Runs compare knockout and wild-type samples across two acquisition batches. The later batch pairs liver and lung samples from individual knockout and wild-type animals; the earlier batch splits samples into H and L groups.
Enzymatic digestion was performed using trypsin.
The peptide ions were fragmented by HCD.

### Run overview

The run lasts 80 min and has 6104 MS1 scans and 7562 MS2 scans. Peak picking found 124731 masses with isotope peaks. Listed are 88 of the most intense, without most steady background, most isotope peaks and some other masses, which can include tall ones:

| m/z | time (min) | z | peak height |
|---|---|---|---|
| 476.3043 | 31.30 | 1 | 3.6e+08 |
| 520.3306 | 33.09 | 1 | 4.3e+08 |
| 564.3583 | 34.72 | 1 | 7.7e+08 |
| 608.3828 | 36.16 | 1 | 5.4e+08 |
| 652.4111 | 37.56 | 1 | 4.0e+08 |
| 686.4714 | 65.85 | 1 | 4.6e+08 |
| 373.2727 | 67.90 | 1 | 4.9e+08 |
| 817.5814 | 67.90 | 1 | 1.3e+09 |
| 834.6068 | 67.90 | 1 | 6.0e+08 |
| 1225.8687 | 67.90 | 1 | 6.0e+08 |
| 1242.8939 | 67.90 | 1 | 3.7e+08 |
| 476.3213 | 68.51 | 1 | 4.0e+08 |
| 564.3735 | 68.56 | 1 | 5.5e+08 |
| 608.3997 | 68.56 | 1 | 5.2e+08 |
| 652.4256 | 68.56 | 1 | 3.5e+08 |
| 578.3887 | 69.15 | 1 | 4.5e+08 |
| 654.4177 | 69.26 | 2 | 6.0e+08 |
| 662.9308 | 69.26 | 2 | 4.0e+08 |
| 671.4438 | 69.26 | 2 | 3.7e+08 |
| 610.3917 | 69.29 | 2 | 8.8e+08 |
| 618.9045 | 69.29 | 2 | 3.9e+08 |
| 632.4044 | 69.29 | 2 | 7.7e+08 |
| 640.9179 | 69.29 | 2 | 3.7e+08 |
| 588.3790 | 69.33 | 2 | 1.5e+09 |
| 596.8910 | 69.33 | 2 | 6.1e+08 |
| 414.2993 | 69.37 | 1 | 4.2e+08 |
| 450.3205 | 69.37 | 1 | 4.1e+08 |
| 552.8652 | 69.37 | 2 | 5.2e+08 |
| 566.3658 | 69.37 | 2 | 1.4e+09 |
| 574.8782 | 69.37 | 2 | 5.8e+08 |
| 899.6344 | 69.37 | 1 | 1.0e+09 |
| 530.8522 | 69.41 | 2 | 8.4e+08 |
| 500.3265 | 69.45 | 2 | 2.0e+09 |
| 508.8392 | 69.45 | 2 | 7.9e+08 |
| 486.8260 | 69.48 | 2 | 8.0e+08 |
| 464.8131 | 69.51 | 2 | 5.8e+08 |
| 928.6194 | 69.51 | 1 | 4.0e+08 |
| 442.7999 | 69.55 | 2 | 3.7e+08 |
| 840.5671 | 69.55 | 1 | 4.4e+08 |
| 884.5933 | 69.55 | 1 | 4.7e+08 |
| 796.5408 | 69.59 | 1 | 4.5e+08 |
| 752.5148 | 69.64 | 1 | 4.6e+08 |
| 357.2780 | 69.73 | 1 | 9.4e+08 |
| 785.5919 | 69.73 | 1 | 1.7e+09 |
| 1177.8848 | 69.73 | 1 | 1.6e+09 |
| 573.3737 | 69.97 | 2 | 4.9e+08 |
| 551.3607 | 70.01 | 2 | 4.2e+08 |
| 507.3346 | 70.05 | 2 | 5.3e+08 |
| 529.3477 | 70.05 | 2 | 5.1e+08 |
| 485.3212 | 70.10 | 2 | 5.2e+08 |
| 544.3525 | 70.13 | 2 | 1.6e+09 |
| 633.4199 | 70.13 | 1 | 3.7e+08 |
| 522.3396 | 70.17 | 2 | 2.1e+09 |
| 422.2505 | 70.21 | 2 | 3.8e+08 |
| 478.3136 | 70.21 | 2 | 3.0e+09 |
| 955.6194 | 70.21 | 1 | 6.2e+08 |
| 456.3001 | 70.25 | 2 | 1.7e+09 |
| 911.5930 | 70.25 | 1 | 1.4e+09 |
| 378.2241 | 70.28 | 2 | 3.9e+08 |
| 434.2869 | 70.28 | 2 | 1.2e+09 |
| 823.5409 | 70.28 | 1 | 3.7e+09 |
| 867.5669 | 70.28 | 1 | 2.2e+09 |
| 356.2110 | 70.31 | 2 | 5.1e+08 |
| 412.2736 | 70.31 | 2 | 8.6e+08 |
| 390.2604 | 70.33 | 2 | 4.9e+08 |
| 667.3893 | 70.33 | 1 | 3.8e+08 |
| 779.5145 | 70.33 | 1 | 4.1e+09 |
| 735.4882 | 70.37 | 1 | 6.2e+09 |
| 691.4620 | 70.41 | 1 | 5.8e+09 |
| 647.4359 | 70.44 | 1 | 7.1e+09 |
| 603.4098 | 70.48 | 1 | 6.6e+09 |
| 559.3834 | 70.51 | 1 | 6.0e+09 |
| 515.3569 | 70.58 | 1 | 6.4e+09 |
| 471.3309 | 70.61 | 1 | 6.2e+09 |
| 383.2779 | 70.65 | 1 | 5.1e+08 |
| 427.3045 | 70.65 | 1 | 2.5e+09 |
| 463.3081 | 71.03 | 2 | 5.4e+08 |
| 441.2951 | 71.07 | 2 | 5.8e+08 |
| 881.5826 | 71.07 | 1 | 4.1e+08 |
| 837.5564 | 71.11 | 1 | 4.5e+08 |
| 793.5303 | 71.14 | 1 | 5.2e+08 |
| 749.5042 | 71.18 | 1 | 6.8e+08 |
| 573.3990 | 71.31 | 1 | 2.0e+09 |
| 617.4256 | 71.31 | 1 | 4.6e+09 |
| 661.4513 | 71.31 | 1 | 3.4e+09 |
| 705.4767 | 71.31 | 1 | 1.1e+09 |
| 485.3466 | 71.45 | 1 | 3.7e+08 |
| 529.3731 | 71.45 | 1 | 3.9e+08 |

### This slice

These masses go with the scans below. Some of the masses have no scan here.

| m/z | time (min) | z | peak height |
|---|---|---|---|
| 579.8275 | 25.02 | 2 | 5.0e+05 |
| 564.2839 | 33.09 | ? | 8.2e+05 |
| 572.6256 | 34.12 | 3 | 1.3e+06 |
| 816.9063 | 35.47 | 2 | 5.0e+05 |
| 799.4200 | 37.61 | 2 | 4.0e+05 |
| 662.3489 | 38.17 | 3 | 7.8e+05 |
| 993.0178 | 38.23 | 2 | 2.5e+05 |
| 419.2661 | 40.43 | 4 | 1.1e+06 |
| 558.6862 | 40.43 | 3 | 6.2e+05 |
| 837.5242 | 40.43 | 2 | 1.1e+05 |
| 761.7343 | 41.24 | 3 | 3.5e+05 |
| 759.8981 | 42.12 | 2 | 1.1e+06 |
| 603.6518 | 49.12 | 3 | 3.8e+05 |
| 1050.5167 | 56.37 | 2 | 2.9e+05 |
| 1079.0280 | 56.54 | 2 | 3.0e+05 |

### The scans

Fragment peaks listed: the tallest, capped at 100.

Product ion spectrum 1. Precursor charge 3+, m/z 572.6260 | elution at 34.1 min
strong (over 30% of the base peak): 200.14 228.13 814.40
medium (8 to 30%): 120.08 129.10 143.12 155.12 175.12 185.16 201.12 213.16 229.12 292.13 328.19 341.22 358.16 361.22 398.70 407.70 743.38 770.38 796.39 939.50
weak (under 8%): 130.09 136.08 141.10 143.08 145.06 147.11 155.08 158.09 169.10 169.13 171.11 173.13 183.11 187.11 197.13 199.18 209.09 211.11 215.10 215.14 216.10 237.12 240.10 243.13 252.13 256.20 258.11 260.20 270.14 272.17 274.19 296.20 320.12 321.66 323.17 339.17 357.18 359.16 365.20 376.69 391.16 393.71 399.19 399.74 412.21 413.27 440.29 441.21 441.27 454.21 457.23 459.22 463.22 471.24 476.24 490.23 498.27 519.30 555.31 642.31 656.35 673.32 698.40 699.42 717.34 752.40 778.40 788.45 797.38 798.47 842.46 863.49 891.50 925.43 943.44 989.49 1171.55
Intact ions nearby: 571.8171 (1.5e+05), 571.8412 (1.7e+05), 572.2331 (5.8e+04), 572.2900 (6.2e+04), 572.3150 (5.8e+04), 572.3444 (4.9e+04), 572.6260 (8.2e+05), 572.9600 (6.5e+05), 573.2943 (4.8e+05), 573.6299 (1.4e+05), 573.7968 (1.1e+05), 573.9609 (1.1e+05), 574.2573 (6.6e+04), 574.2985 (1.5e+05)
Matched peaks:
175.12: y(1) +R
656.35: y(6)
743.38: y(7) +S
842.46: y(8) +V
939.50: y(9) +P
320.12: b(2) +(cam)-DF
391.16: b(3) +A
490.23: b(4) +V
158.09: y(1)-17
145.06: a(1)
292.13: a(2)
120.08: Imm-F
Assignment: (cam)-DFAVSTVPVSGSSHLR
Certainty: very low, 30%

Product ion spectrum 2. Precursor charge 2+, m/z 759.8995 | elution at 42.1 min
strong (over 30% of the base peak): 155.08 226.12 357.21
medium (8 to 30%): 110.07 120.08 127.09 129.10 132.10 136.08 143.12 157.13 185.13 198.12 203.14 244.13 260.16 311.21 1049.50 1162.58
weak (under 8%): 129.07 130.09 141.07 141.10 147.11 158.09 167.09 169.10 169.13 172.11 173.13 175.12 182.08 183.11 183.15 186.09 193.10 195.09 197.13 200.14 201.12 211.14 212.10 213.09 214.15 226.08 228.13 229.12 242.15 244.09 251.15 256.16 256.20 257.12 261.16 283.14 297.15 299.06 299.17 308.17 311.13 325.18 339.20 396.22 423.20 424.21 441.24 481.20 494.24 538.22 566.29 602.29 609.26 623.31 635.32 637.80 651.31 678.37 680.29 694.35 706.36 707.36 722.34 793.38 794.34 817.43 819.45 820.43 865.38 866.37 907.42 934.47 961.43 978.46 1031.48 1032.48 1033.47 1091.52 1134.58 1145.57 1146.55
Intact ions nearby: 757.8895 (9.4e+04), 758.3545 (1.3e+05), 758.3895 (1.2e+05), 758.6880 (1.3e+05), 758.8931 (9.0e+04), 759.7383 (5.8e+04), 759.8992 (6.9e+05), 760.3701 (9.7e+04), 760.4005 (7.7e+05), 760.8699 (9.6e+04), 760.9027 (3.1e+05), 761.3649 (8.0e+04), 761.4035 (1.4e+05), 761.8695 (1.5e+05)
Matched peaks:
175.12: y(1) +R
978.46: y(7)
1049.50: y(8) +A
1162.58: y(9) +I
357.21: b(3) +IKD
158.09: y(1)-17
961.43: y(7)-17
694.35: y(11)-18^2+
339.20: b(3)-18
Assignment: IKDIAWTE(cam)DSKR
Certainty: very low, 15%
Other possibilities: IKDIAWTED(cam)SKR - very low, 10%; IKDIAWTEDSK(cam)R - very low, 10%
Too few site-determining ions to place the modification firmly.

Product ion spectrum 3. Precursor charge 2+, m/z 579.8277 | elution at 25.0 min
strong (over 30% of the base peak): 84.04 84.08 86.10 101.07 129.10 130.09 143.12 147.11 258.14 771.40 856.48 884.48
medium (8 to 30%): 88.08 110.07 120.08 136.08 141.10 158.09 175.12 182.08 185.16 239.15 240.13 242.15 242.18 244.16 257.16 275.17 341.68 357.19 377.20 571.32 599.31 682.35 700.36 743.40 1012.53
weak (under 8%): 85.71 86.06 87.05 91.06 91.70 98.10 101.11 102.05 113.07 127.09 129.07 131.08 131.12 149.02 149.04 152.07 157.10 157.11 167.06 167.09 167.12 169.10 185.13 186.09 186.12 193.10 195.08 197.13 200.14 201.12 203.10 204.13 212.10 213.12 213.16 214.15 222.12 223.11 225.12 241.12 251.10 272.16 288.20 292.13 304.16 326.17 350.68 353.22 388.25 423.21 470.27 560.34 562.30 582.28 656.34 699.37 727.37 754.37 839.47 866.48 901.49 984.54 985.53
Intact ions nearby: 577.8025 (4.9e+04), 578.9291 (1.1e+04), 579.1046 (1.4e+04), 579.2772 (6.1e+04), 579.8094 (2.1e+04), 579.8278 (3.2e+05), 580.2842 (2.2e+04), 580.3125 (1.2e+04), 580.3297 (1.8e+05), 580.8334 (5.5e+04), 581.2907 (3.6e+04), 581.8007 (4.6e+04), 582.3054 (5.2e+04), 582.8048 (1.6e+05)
Matched peaks:
147.11: y(1) +K
275.17: y(2) +Q
388.25: y(3) +L
560.34: y(5) +TA
357.19: b(3) +RAE
470.27: b(4) +L
599.31: b(5) +E
700.36: b(6) +T
350.68: b(6)^2+
771.40: b(7) +A
884.48: b(8) +L
129.10: y(1)-18
130.09: y(1)-17
257.16: y(2)-18
258.14: y(2)-17
272.16: y(5)-17^2+
984.54: y(9)-18
682.35: b(6)-18
341.68: b(6)-18^2+
754.37: b(7)-17
377.20: b(7)-18^2+
571.32: a(5)
743.40: a(7)
856.48: a(8)
84.04: Imm-E-18
84.08: Imm-K-17
86.10: Imm-L/I
101.07: Imm-Q
101.11: Imm-K
102.05: Imm-E
Assignment: RAELETALQK
Certainty: very high, 99%

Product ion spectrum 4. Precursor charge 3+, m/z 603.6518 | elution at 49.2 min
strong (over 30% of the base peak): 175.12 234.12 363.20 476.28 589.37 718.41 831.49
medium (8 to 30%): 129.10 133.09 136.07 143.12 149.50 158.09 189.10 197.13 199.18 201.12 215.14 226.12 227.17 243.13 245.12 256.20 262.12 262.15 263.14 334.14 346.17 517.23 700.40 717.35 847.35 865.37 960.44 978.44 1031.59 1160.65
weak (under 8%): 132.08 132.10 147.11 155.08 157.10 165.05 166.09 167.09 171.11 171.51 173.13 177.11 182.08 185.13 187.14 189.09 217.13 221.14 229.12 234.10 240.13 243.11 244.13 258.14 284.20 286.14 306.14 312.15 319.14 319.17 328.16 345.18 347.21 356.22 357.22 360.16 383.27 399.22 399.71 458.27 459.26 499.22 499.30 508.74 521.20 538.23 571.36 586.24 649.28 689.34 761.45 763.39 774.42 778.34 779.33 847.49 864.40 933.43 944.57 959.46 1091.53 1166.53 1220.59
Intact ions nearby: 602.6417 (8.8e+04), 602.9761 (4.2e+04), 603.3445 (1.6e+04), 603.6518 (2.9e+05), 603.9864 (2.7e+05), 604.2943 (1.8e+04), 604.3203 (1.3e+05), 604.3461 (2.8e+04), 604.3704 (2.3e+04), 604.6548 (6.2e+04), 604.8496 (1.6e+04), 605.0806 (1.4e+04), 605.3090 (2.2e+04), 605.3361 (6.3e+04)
Matched peaks:
175.12: y(1) +R
262.15: y(2) +S
363.20: y(3) +T
476.28: y(4) +I
589.37: y(5) +L
718.41: y(6) +E
831.49: y(7) +L
944.57: y(8) +I
1031.59: y(9) +S
1160.65: y(10) +E
774.42: y(14)^2+
262.12: b(2) +(cam)-GF
319.14: b(3) +G
521.20: b(5) +SD
649.28: b(6) +K
778.34: b(7) +E
865.37: b(8) +S
978.44: b(9) +I
1091.53: b(10) +L
1220.59: b(11) +E
158.09: y(1)-17
245.12: y(2)-17
345.18: y(3)-18
346.17: y(3)-17
458.27: y(4)-18
459.26: y(4)-17
571.36: y(5)-18
700.40: y(6)-18
847.35: b(8)-18
960.44: b(9)-18
234.12: a(2)
173.13: internal SI-28
187.14: internal IT-28
189.09: internal TS
197.13: internal IT-18
199.18: internal IL-28
201.12: internal SI
215.14: internal IT
227.17: internal IL
240.13: internal KE-18
243.13: internal LE
258.14: internal KE
356.22: internal ILE
Assignment: (cam)-GFGSDKESILELITSR
Certainty: moderate, 70%

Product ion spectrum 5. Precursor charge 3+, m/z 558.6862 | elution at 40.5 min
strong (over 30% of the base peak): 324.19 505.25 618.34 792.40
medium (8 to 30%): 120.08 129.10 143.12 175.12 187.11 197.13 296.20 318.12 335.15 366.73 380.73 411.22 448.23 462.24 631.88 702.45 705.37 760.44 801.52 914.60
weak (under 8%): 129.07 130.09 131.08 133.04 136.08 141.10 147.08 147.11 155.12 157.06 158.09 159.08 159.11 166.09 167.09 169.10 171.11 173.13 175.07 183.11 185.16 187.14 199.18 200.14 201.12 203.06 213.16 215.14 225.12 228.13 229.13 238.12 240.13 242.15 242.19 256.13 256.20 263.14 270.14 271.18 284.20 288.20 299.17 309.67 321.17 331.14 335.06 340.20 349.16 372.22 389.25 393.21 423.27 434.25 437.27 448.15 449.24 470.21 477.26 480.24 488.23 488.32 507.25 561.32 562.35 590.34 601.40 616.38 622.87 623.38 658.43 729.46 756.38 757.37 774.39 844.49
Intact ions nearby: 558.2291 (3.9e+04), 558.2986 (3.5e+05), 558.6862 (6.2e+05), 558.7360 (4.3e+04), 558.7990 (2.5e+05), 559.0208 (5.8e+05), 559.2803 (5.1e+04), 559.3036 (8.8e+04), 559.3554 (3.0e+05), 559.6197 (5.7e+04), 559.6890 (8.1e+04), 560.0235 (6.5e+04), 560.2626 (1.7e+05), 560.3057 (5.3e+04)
Matched peaks:
175.12: y(1) +R
288.20: y(2) +L
389.25: y(3) +T
488.32: y(4) +V
601.40: y(5) +L
702.45: y(6) +T
801.52: y(7) +V
914.60: y(8) +L
631.88: y(12)^2+
171.11: b(2) +GL
284.20: b(3) +L
623.38: b(7)
760.44: b(8) +H
380.73: b(8)^2+
437.27: b(9)^2+ +L
158.09: y(1)-17
271.18: y(2)-17
372.22: y(3)-17
622.87: y(12)-18^2+
143.12: a(2)
256.20: a(3)
340.20: internal KPGG
349.16: internal PGGH
561.32: internal PGGHLV
Assignment: GLLKPGGHLVTLVTLR
Certainty: very high, 99%

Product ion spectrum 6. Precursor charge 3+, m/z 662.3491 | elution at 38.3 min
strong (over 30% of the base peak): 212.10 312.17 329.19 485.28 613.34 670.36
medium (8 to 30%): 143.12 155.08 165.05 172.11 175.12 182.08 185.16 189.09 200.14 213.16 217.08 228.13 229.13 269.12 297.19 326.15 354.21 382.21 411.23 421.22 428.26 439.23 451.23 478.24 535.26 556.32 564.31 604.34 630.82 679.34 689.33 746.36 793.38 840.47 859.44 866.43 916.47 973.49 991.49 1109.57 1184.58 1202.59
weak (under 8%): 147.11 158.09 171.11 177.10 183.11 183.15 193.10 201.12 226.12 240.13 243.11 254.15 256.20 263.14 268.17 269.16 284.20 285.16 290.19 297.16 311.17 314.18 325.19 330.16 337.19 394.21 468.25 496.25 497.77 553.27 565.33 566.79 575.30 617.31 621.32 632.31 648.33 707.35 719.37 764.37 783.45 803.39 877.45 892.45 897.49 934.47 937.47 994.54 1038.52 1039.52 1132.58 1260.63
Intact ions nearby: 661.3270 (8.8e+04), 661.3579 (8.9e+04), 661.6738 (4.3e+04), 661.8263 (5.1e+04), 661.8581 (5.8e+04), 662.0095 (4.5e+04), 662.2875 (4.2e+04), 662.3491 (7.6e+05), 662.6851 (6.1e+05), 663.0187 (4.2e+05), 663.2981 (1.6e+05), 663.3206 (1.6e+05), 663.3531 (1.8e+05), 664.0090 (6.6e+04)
Matched peaks:
175.12: y(1) +R
329.19: y(3) +PG
428.26: y(4) +V
485.28: y(5) +G
556.32: y(6) +A
613.34: y(7) +G
670.36: y(8) +G
783.45: y(9) +L
840.47: y(10) +G
897.49: y(11) +G
994.54: y(12) +P
497.77: y(12)^2+
212.10: b(3) +GGP
269.12: b(4) +G
326.15: b(5) +G
439.23: b(6) +L
496.25: b(7) +G
553.27: b(8) +G
707.35: b(10) +PG
764.37: b(11) +G
877.45: b(12) +L
934.47: b(13) +G
991.49: b(14) +G
1202.59: b(17) +PGG
158.09: y(1)-17
312.17: y(3)-17
411.23: y(4)-17
421.22: b(6)-18
478.24: b(7)-18
535.26: b(8)-18
632.31: b(9)-18
689.33: b(10)-18
746.36: b(11)-18
859.44: b(12)-18
916.47: b(13)-18
973.49: b(14)-18
1184.58: b(17)-18
143.12: internal GL-28
155.08: internal GP
171.11: internal GL
228.13: internal GGL
243.11: internal GGAG
254.15: internal GVP
285.16: internal GGLG
325.19: internal PGGL
382.21: internal PGGLG
Assignment: GGPGGLGGPGGLGGPGGLGGAGVPGR
Certainty: very high, 99%

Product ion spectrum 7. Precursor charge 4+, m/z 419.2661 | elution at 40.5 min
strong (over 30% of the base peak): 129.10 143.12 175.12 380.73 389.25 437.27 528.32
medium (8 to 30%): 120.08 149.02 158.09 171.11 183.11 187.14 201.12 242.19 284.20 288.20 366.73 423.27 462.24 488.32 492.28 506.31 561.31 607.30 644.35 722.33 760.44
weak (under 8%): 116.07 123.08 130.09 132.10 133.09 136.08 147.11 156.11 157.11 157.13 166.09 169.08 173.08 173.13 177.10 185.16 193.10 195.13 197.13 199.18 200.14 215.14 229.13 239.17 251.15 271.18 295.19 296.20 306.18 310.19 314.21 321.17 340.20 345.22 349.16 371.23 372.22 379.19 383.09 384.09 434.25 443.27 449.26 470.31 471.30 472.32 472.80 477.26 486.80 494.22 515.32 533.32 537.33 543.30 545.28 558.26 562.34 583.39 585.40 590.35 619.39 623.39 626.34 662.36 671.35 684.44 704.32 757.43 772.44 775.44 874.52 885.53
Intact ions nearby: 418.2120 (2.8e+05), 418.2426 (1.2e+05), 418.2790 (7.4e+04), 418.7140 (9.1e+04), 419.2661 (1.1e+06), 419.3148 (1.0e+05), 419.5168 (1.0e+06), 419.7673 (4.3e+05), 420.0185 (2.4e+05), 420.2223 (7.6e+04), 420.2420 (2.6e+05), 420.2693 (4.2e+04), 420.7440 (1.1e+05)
Same neutral mass as scan 5, at another charge and at about the same time. The peaks in common include that scan's b(7), b(8), b(8)^2+, b(9)^2+, y(1), y(2), y(3) and y(4).
Matched peaks:
175.12: y(1) +R
288.20: y(2) +L
389.25: y(3) +T
195.13: y(3)^2+
488.32: y(4) +V
171.11: b(2) +GL
284.20: b(3) +L
623.39: b(7)
760.44: b(8) +H
380.73: b(8)^2+
437.27: b(9)^2+ +L
486.80: b(10)^2+ +V
537.33: b(11)^2+ +T
157.11: y(1)-18
158.09: y(1)-17
271.18: y(2)-17
372.22: y(3)-17
470.31: y(4)-18
583.39: y(5)-18
684.44: y(6)-18
528.32: b(11)-18^2+
143.12: a(2)
173.13: internal VT-28
183.11: internal VT-18
187.14: internal TL-28
197.13: internal TL-18
201.12: internal VT
215.14: internal TL
242.19: internal LK
251.15: internal HL
296.20: internal LVT-18
314.21: internal LVT
340.20: internal KPGG
349.16: internal PGGH
462.24: internal PGGHL
561.31: internal PGGHLV
Assignment: GLLKPGGHLVTLVTLR
Certainty: very high, 99%

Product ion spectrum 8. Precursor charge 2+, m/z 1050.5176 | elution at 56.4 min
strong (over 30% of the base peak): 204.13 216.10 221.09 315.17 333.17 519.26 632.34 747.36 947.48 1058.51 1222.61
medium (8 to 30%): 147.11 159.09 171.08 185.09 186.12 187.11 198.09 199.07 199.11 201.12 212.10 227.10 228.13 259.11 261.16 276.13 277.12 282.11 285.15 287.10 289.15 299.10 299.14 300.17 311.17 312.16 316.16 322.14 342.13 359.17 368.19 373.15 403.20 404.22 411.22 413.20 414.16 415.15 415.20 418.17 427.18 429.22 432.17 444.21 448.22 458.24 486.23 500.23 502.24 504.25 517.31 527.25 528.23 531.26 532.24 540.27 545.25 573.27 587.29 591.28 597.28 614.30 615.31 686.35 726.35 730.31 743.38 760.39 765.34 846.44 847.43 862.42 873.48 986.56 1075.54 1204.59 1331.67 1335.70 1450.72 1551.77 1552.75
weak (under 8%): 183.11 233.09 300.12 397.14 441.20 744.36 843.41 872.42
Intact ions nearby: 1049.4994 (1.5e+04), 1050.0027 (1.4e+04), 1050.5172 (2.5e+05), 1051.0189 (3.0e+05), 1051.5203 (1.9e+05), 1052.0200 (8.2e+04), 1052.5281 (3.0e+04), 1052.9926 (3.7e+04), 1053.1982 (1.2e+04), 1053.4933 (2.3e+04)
Matched peaks:
147.11: y(1) +K
204.13: y(2) +G
333.17: y(3) +E
519.26: y(4) +W
632.34: y(5) +L
747.36: y(6) +D
846.44: y(7) +V
947.48: y(8) +T
1075.54: y(9) +Q
1222.61: y(10) +F
1335.70: y(11) +I
1450.72: y(12) +D
1551.77: y(13) +T
221.09: b(2) +YG
448.22: b(4) +IN
765.34: b(7) +TTD
186.12: y(2)-18
187.11: y(2)-17
315.17: y(3)-18
615.31: y(5)-17
1058.51: y(9)-17
1204.59: y(10)-18
316.16: b(3)-18
531.26: b(5)-18
532.24: b(5)-17
183.11: internal TV-18
198.09: internal NT-18
201.12: internal TV
216.10: internal NT
228.13: internal IN
261.16: internal IF
276.13: internal FQ
285.15: internal GIN
300.17: internal LW
373.15: internal WEG
415.20: internal DLW
432.17: internal NTTD
444.21: internal QTVD
486.23: internal LWEG
504.25: internal DIFQ
159.09: Imm-W
Assignment: YGINTTDIFQTVDLWEGK
Certainty: very high, 99%

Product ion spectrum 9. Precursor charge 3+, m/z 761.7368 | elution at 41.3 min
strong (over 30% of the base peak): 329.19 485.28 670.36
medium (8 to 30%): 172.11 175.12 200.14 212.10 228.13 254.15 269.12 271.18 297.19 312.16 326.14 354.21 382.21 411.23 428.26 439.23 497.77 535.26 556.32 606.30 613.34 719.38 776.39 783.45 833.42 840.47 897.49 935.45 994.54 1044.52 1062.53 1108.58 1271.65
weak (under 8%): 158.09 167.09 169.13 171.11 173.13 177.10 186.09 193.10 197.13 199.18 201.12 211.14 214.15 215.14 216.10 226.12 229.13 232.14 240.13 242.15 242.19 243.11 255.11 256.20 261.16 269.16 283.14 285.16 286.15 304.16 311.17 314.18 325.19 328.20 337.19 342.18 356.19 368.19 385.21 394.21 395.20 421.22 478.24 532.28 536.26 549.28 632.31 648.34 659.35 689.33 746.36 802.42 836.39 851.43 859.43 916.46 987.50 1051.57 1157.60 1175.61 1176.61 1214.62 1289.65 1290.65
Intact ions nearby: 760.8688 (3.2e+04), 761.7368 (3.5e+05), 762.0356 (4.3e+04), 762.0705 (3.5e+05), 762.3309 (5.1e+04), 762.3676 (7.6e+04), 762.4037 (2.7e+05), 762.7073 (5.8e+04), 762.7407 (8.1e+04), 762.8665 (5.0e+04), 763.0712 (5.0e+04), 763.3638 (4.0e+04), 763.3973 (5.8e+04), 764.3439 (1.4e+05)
Relative to scan 6, this peptide measures about 298.16 Da heavier. Shared peaks include that scan's y(6), y(7), y(8), y(9), y(10), y(11), y(12) and y(12)^2+. Moved by the same mass: scan 6's b(8) to 851.43 (b(12) here), b(11) to 1062.53 (b(15) here), b(12) to 1175.61 (b(16) here), b(14) to 1289.65 (b(18) here).
Matched peaks:
175.12: y(1) +R
232.14: y(2) +G
329.19: y(3) +P
428.26: y(4) +V
485.28: y(5) +G
556.32: y(6) +A
613.34: y(7) +G
670.36: y(8) +G
783.45: y(9) +L
840.47: y(10) +G
897.49: y(11) +G
994.54: y(12) +P
497.77: y(12)^2+
1051.57: y(13) +G
1108.58: y(14) +G
186.09: b(3) +AGG
356.19: b(5) +LG
851.43: b(12)
1062.53: b(15) +PGG
1175.61: b(16) +L
1289.65: b(18) +GG
312.16: y(3)-17
411.23: y(4)-17
395.20: b(6)-18
549.28: b(8)-18
606.30: b(9)-18
719.38: b(10)-18
776.39: b(11)-18
833.42: b(12)-18
987.50: b(14)-18
1044.52: b(15)-18
1157.60: b(16)-18
1214.62: b(17)-18
1271.65: b(18)-18
158.09: a(3)
328.20: a(5)
169.13: internal VP-28
171.11: internal GL
197.13: internal VP
212.10: internal GGP
228.13: internal GGL
243.11: internal GGAG
254.15: internal GVP
269.12: internal GGPG
285.16: internal GGLG
325.19: internal LGGP
382.21: internal PGGLG
439.23: internal PGGLGG
1290.65: b(18) iso1
Assignment: AGGLGGPGGLGGPGGLGGPGGLGGAGVPGR
Certainty: very high, 99%

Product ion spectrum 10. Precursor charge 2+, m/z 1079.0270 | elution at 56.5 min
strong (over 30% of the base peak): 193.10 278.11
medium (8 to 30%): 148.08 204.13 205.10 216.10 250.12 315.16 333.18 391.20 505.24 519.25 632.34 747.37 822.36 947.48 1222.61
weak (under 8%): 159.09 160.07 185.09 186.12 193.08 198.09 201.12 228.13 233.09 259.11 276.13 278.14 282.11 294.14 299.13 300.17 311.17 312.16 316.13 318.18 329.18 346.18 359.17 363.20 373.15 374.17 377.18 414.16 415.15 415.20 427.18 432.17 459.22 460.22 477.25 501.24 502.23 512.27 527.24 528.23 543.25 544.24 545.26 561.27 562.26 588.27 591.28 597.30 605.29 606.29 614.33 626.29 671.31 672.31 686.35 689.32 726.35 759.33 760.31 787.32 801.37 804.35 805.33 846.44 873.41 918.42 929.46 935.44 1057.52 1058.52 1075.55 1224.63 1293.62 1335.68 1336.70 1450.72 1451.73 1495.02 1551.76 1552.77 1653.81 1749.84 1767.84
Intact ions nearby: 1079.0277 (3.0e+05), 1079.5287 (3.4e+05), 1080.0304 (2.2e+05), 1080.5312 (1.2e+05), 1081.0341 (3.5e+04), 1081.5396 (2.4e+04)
Relative to scan 8, this peptide measures about 57.02 Da heavier. Recurring here: that scan's y(6), y(7), y(8), y(9), y(10), y(11), y(12) and y(13). Shifted by that mass: that scan's b(2) to 278.11, b(4) to 505.24, b(7) to 822.36.
Matched peaks:
204.13: y(2) +GK
333.18: y(3) +E
519.25: y(4) +W
632.34: y(5) +L
747.37: y(6) +D
846.44: y(7) +V
947.48: y(8) +T
1075.55: y(9) +Q
1222.61: y(10) +F
1335.68: y(11) +I
1450.72: y(12) +D
1551.76: y(13) +T
278.11: b(2) +(cam)-YG
391.20: b(3) +I
505.24: b(4) +N
606.29: b(5) +T
822.36: b(7) +TD
935.44: b(8) +I
186.12: y(2)-18
315.16: y(3)-18
502.23: y(4)-17
614.33: y(5)-18
929.46: y(8)-18
1057.52: y(9)-18
1058.52: y(9)-17
1749.84: y(15)-17
588.27: b(5)-18
689.32: b(6)-18
804.35: b(7)-18
805.33: b(7)-17
918.42: b(8)-17
1293.62: b(11)-18
193.10: a(1)
250.12: a(2)
363.20: a(3)
477.25: a(4)
198.09: internal NT-18
201.12: internal TV
216.10: internal NT
228.13: internal IN
276.13: internal FQ
300.17: internal LW
311.17: internal INT-18
316.13: internal WE
329.18: internal INT
359.17: internal FQT-18
373.15: internal WEG
377.18: internal FQT
415.20: internal DLW
432.17: internal NTTD
159.09: Imm-W
1451.73: y(12) iso1
1552.77: y(13) iso1
Assignment: (cam)-YGINTTDIFQTVDLWEGK
Certainty: moderate, 70%

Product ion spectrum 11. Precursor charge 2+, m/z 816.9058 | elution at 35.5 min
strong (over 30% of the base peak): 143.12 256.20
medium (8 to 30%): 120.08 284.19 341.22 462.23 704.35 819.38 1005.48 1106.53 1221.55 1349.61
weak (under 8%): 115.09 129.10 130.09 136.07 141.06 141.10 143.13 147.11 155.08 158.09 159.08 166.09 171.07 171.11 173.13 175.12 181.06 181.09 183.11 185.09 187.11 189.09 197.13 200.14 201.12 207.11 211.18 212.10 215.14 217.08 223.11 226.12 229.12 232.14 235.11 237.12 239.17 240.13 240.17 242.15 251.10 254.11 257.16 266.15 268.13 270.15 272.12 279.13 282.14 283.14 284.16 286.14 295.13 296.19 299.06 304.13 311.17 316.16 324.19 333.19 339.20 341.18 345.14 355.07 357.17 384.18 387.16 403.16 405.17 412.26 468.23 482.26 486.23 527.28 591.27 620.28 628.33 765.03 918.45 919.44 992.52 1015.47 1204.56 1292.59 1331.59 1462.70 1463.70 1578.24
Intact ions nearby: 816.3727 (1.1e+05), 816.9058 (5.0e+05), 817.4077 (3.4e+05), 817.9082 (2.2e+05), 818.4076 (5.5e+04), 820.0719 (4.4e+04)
Matched peaks:
175.12: y(1) +R
232.14: y(2) +G
333.19: y(3) +T
462.23: y(4) +E
591.27: y(5) +E
704.35: y(6) +L
819.38: y(7) +D
918.45: y(8) +V
1005.48: y(9) +S
1106.53: y(10) +T
1221.55: y(11) +D
1292.59: y(12) +A
1349.61: y(13) +G
1462.70: y(14) +L
171.11: b(1) +(cam)-I
284.19: b(2) +L
341.22: b(3) +G
412.26: b(4) +A
527.28: b(5) +D
628.33: b(6) +T
158.09: y(1)-17
316.16: y(3)-17
1331.59: y(13)-18
143.12: a(1)
256.20: a(2)
141.06: internal TG-18
159.08: internal TG
171.07: internal TS-18
187.11: internal SV
189.09: internal TS
201.12: internal DL-28
217.08: internal DT
229.12: internal DL
242.15: internal LGA
345.14: internal GADT
357.17: internal LGAD
Assignment: (cam)-ILGADTSVDLEETGR
Certainty: high, 85%

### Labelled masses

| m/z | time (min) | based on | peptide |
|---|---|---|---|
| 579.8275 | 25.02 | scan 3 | RAELETALQK |
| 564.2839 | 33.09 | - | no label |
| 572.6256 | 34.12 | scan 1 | (cam)-DFAVSTVPVSGSSHLR (only a guess) |
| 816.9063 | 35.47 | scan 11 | (cam)-ILGADTSVDLEETGR |
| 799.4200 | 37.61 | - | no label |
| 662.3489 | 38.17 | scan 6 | GGPGGLGGPGGLGGPGGLGGAGVPGR |
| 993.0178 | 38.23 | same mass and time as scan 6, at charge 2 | GGPGGLGGPGGLGGPGGLGGAGVPGR |
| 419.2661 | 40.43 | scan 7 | GLLKPGGHLVTLVTLR |
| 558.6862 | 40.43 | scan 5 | GLLKPGGHLVTLVTLR |
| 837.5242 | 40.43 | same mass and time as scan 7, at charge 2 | GLLKPGGHLVTLVTLR |
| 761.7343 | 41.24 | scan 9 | AGGLGGPGGLGGPGGLGGPGGLGGAGVPGR |
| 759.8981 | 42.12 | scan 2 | IKDIAWTE(cam)DSKR (only a guess) |
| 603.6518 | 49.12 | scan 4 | (cam)-GFGSDKESILELITSR (uncertain) |
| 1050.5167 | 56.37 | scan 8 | YGINTTDIFQTVDLWEGK |
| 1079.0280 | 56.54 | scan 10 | (cam)-YGINTTDIFQTVDLWEGK (uncertain) |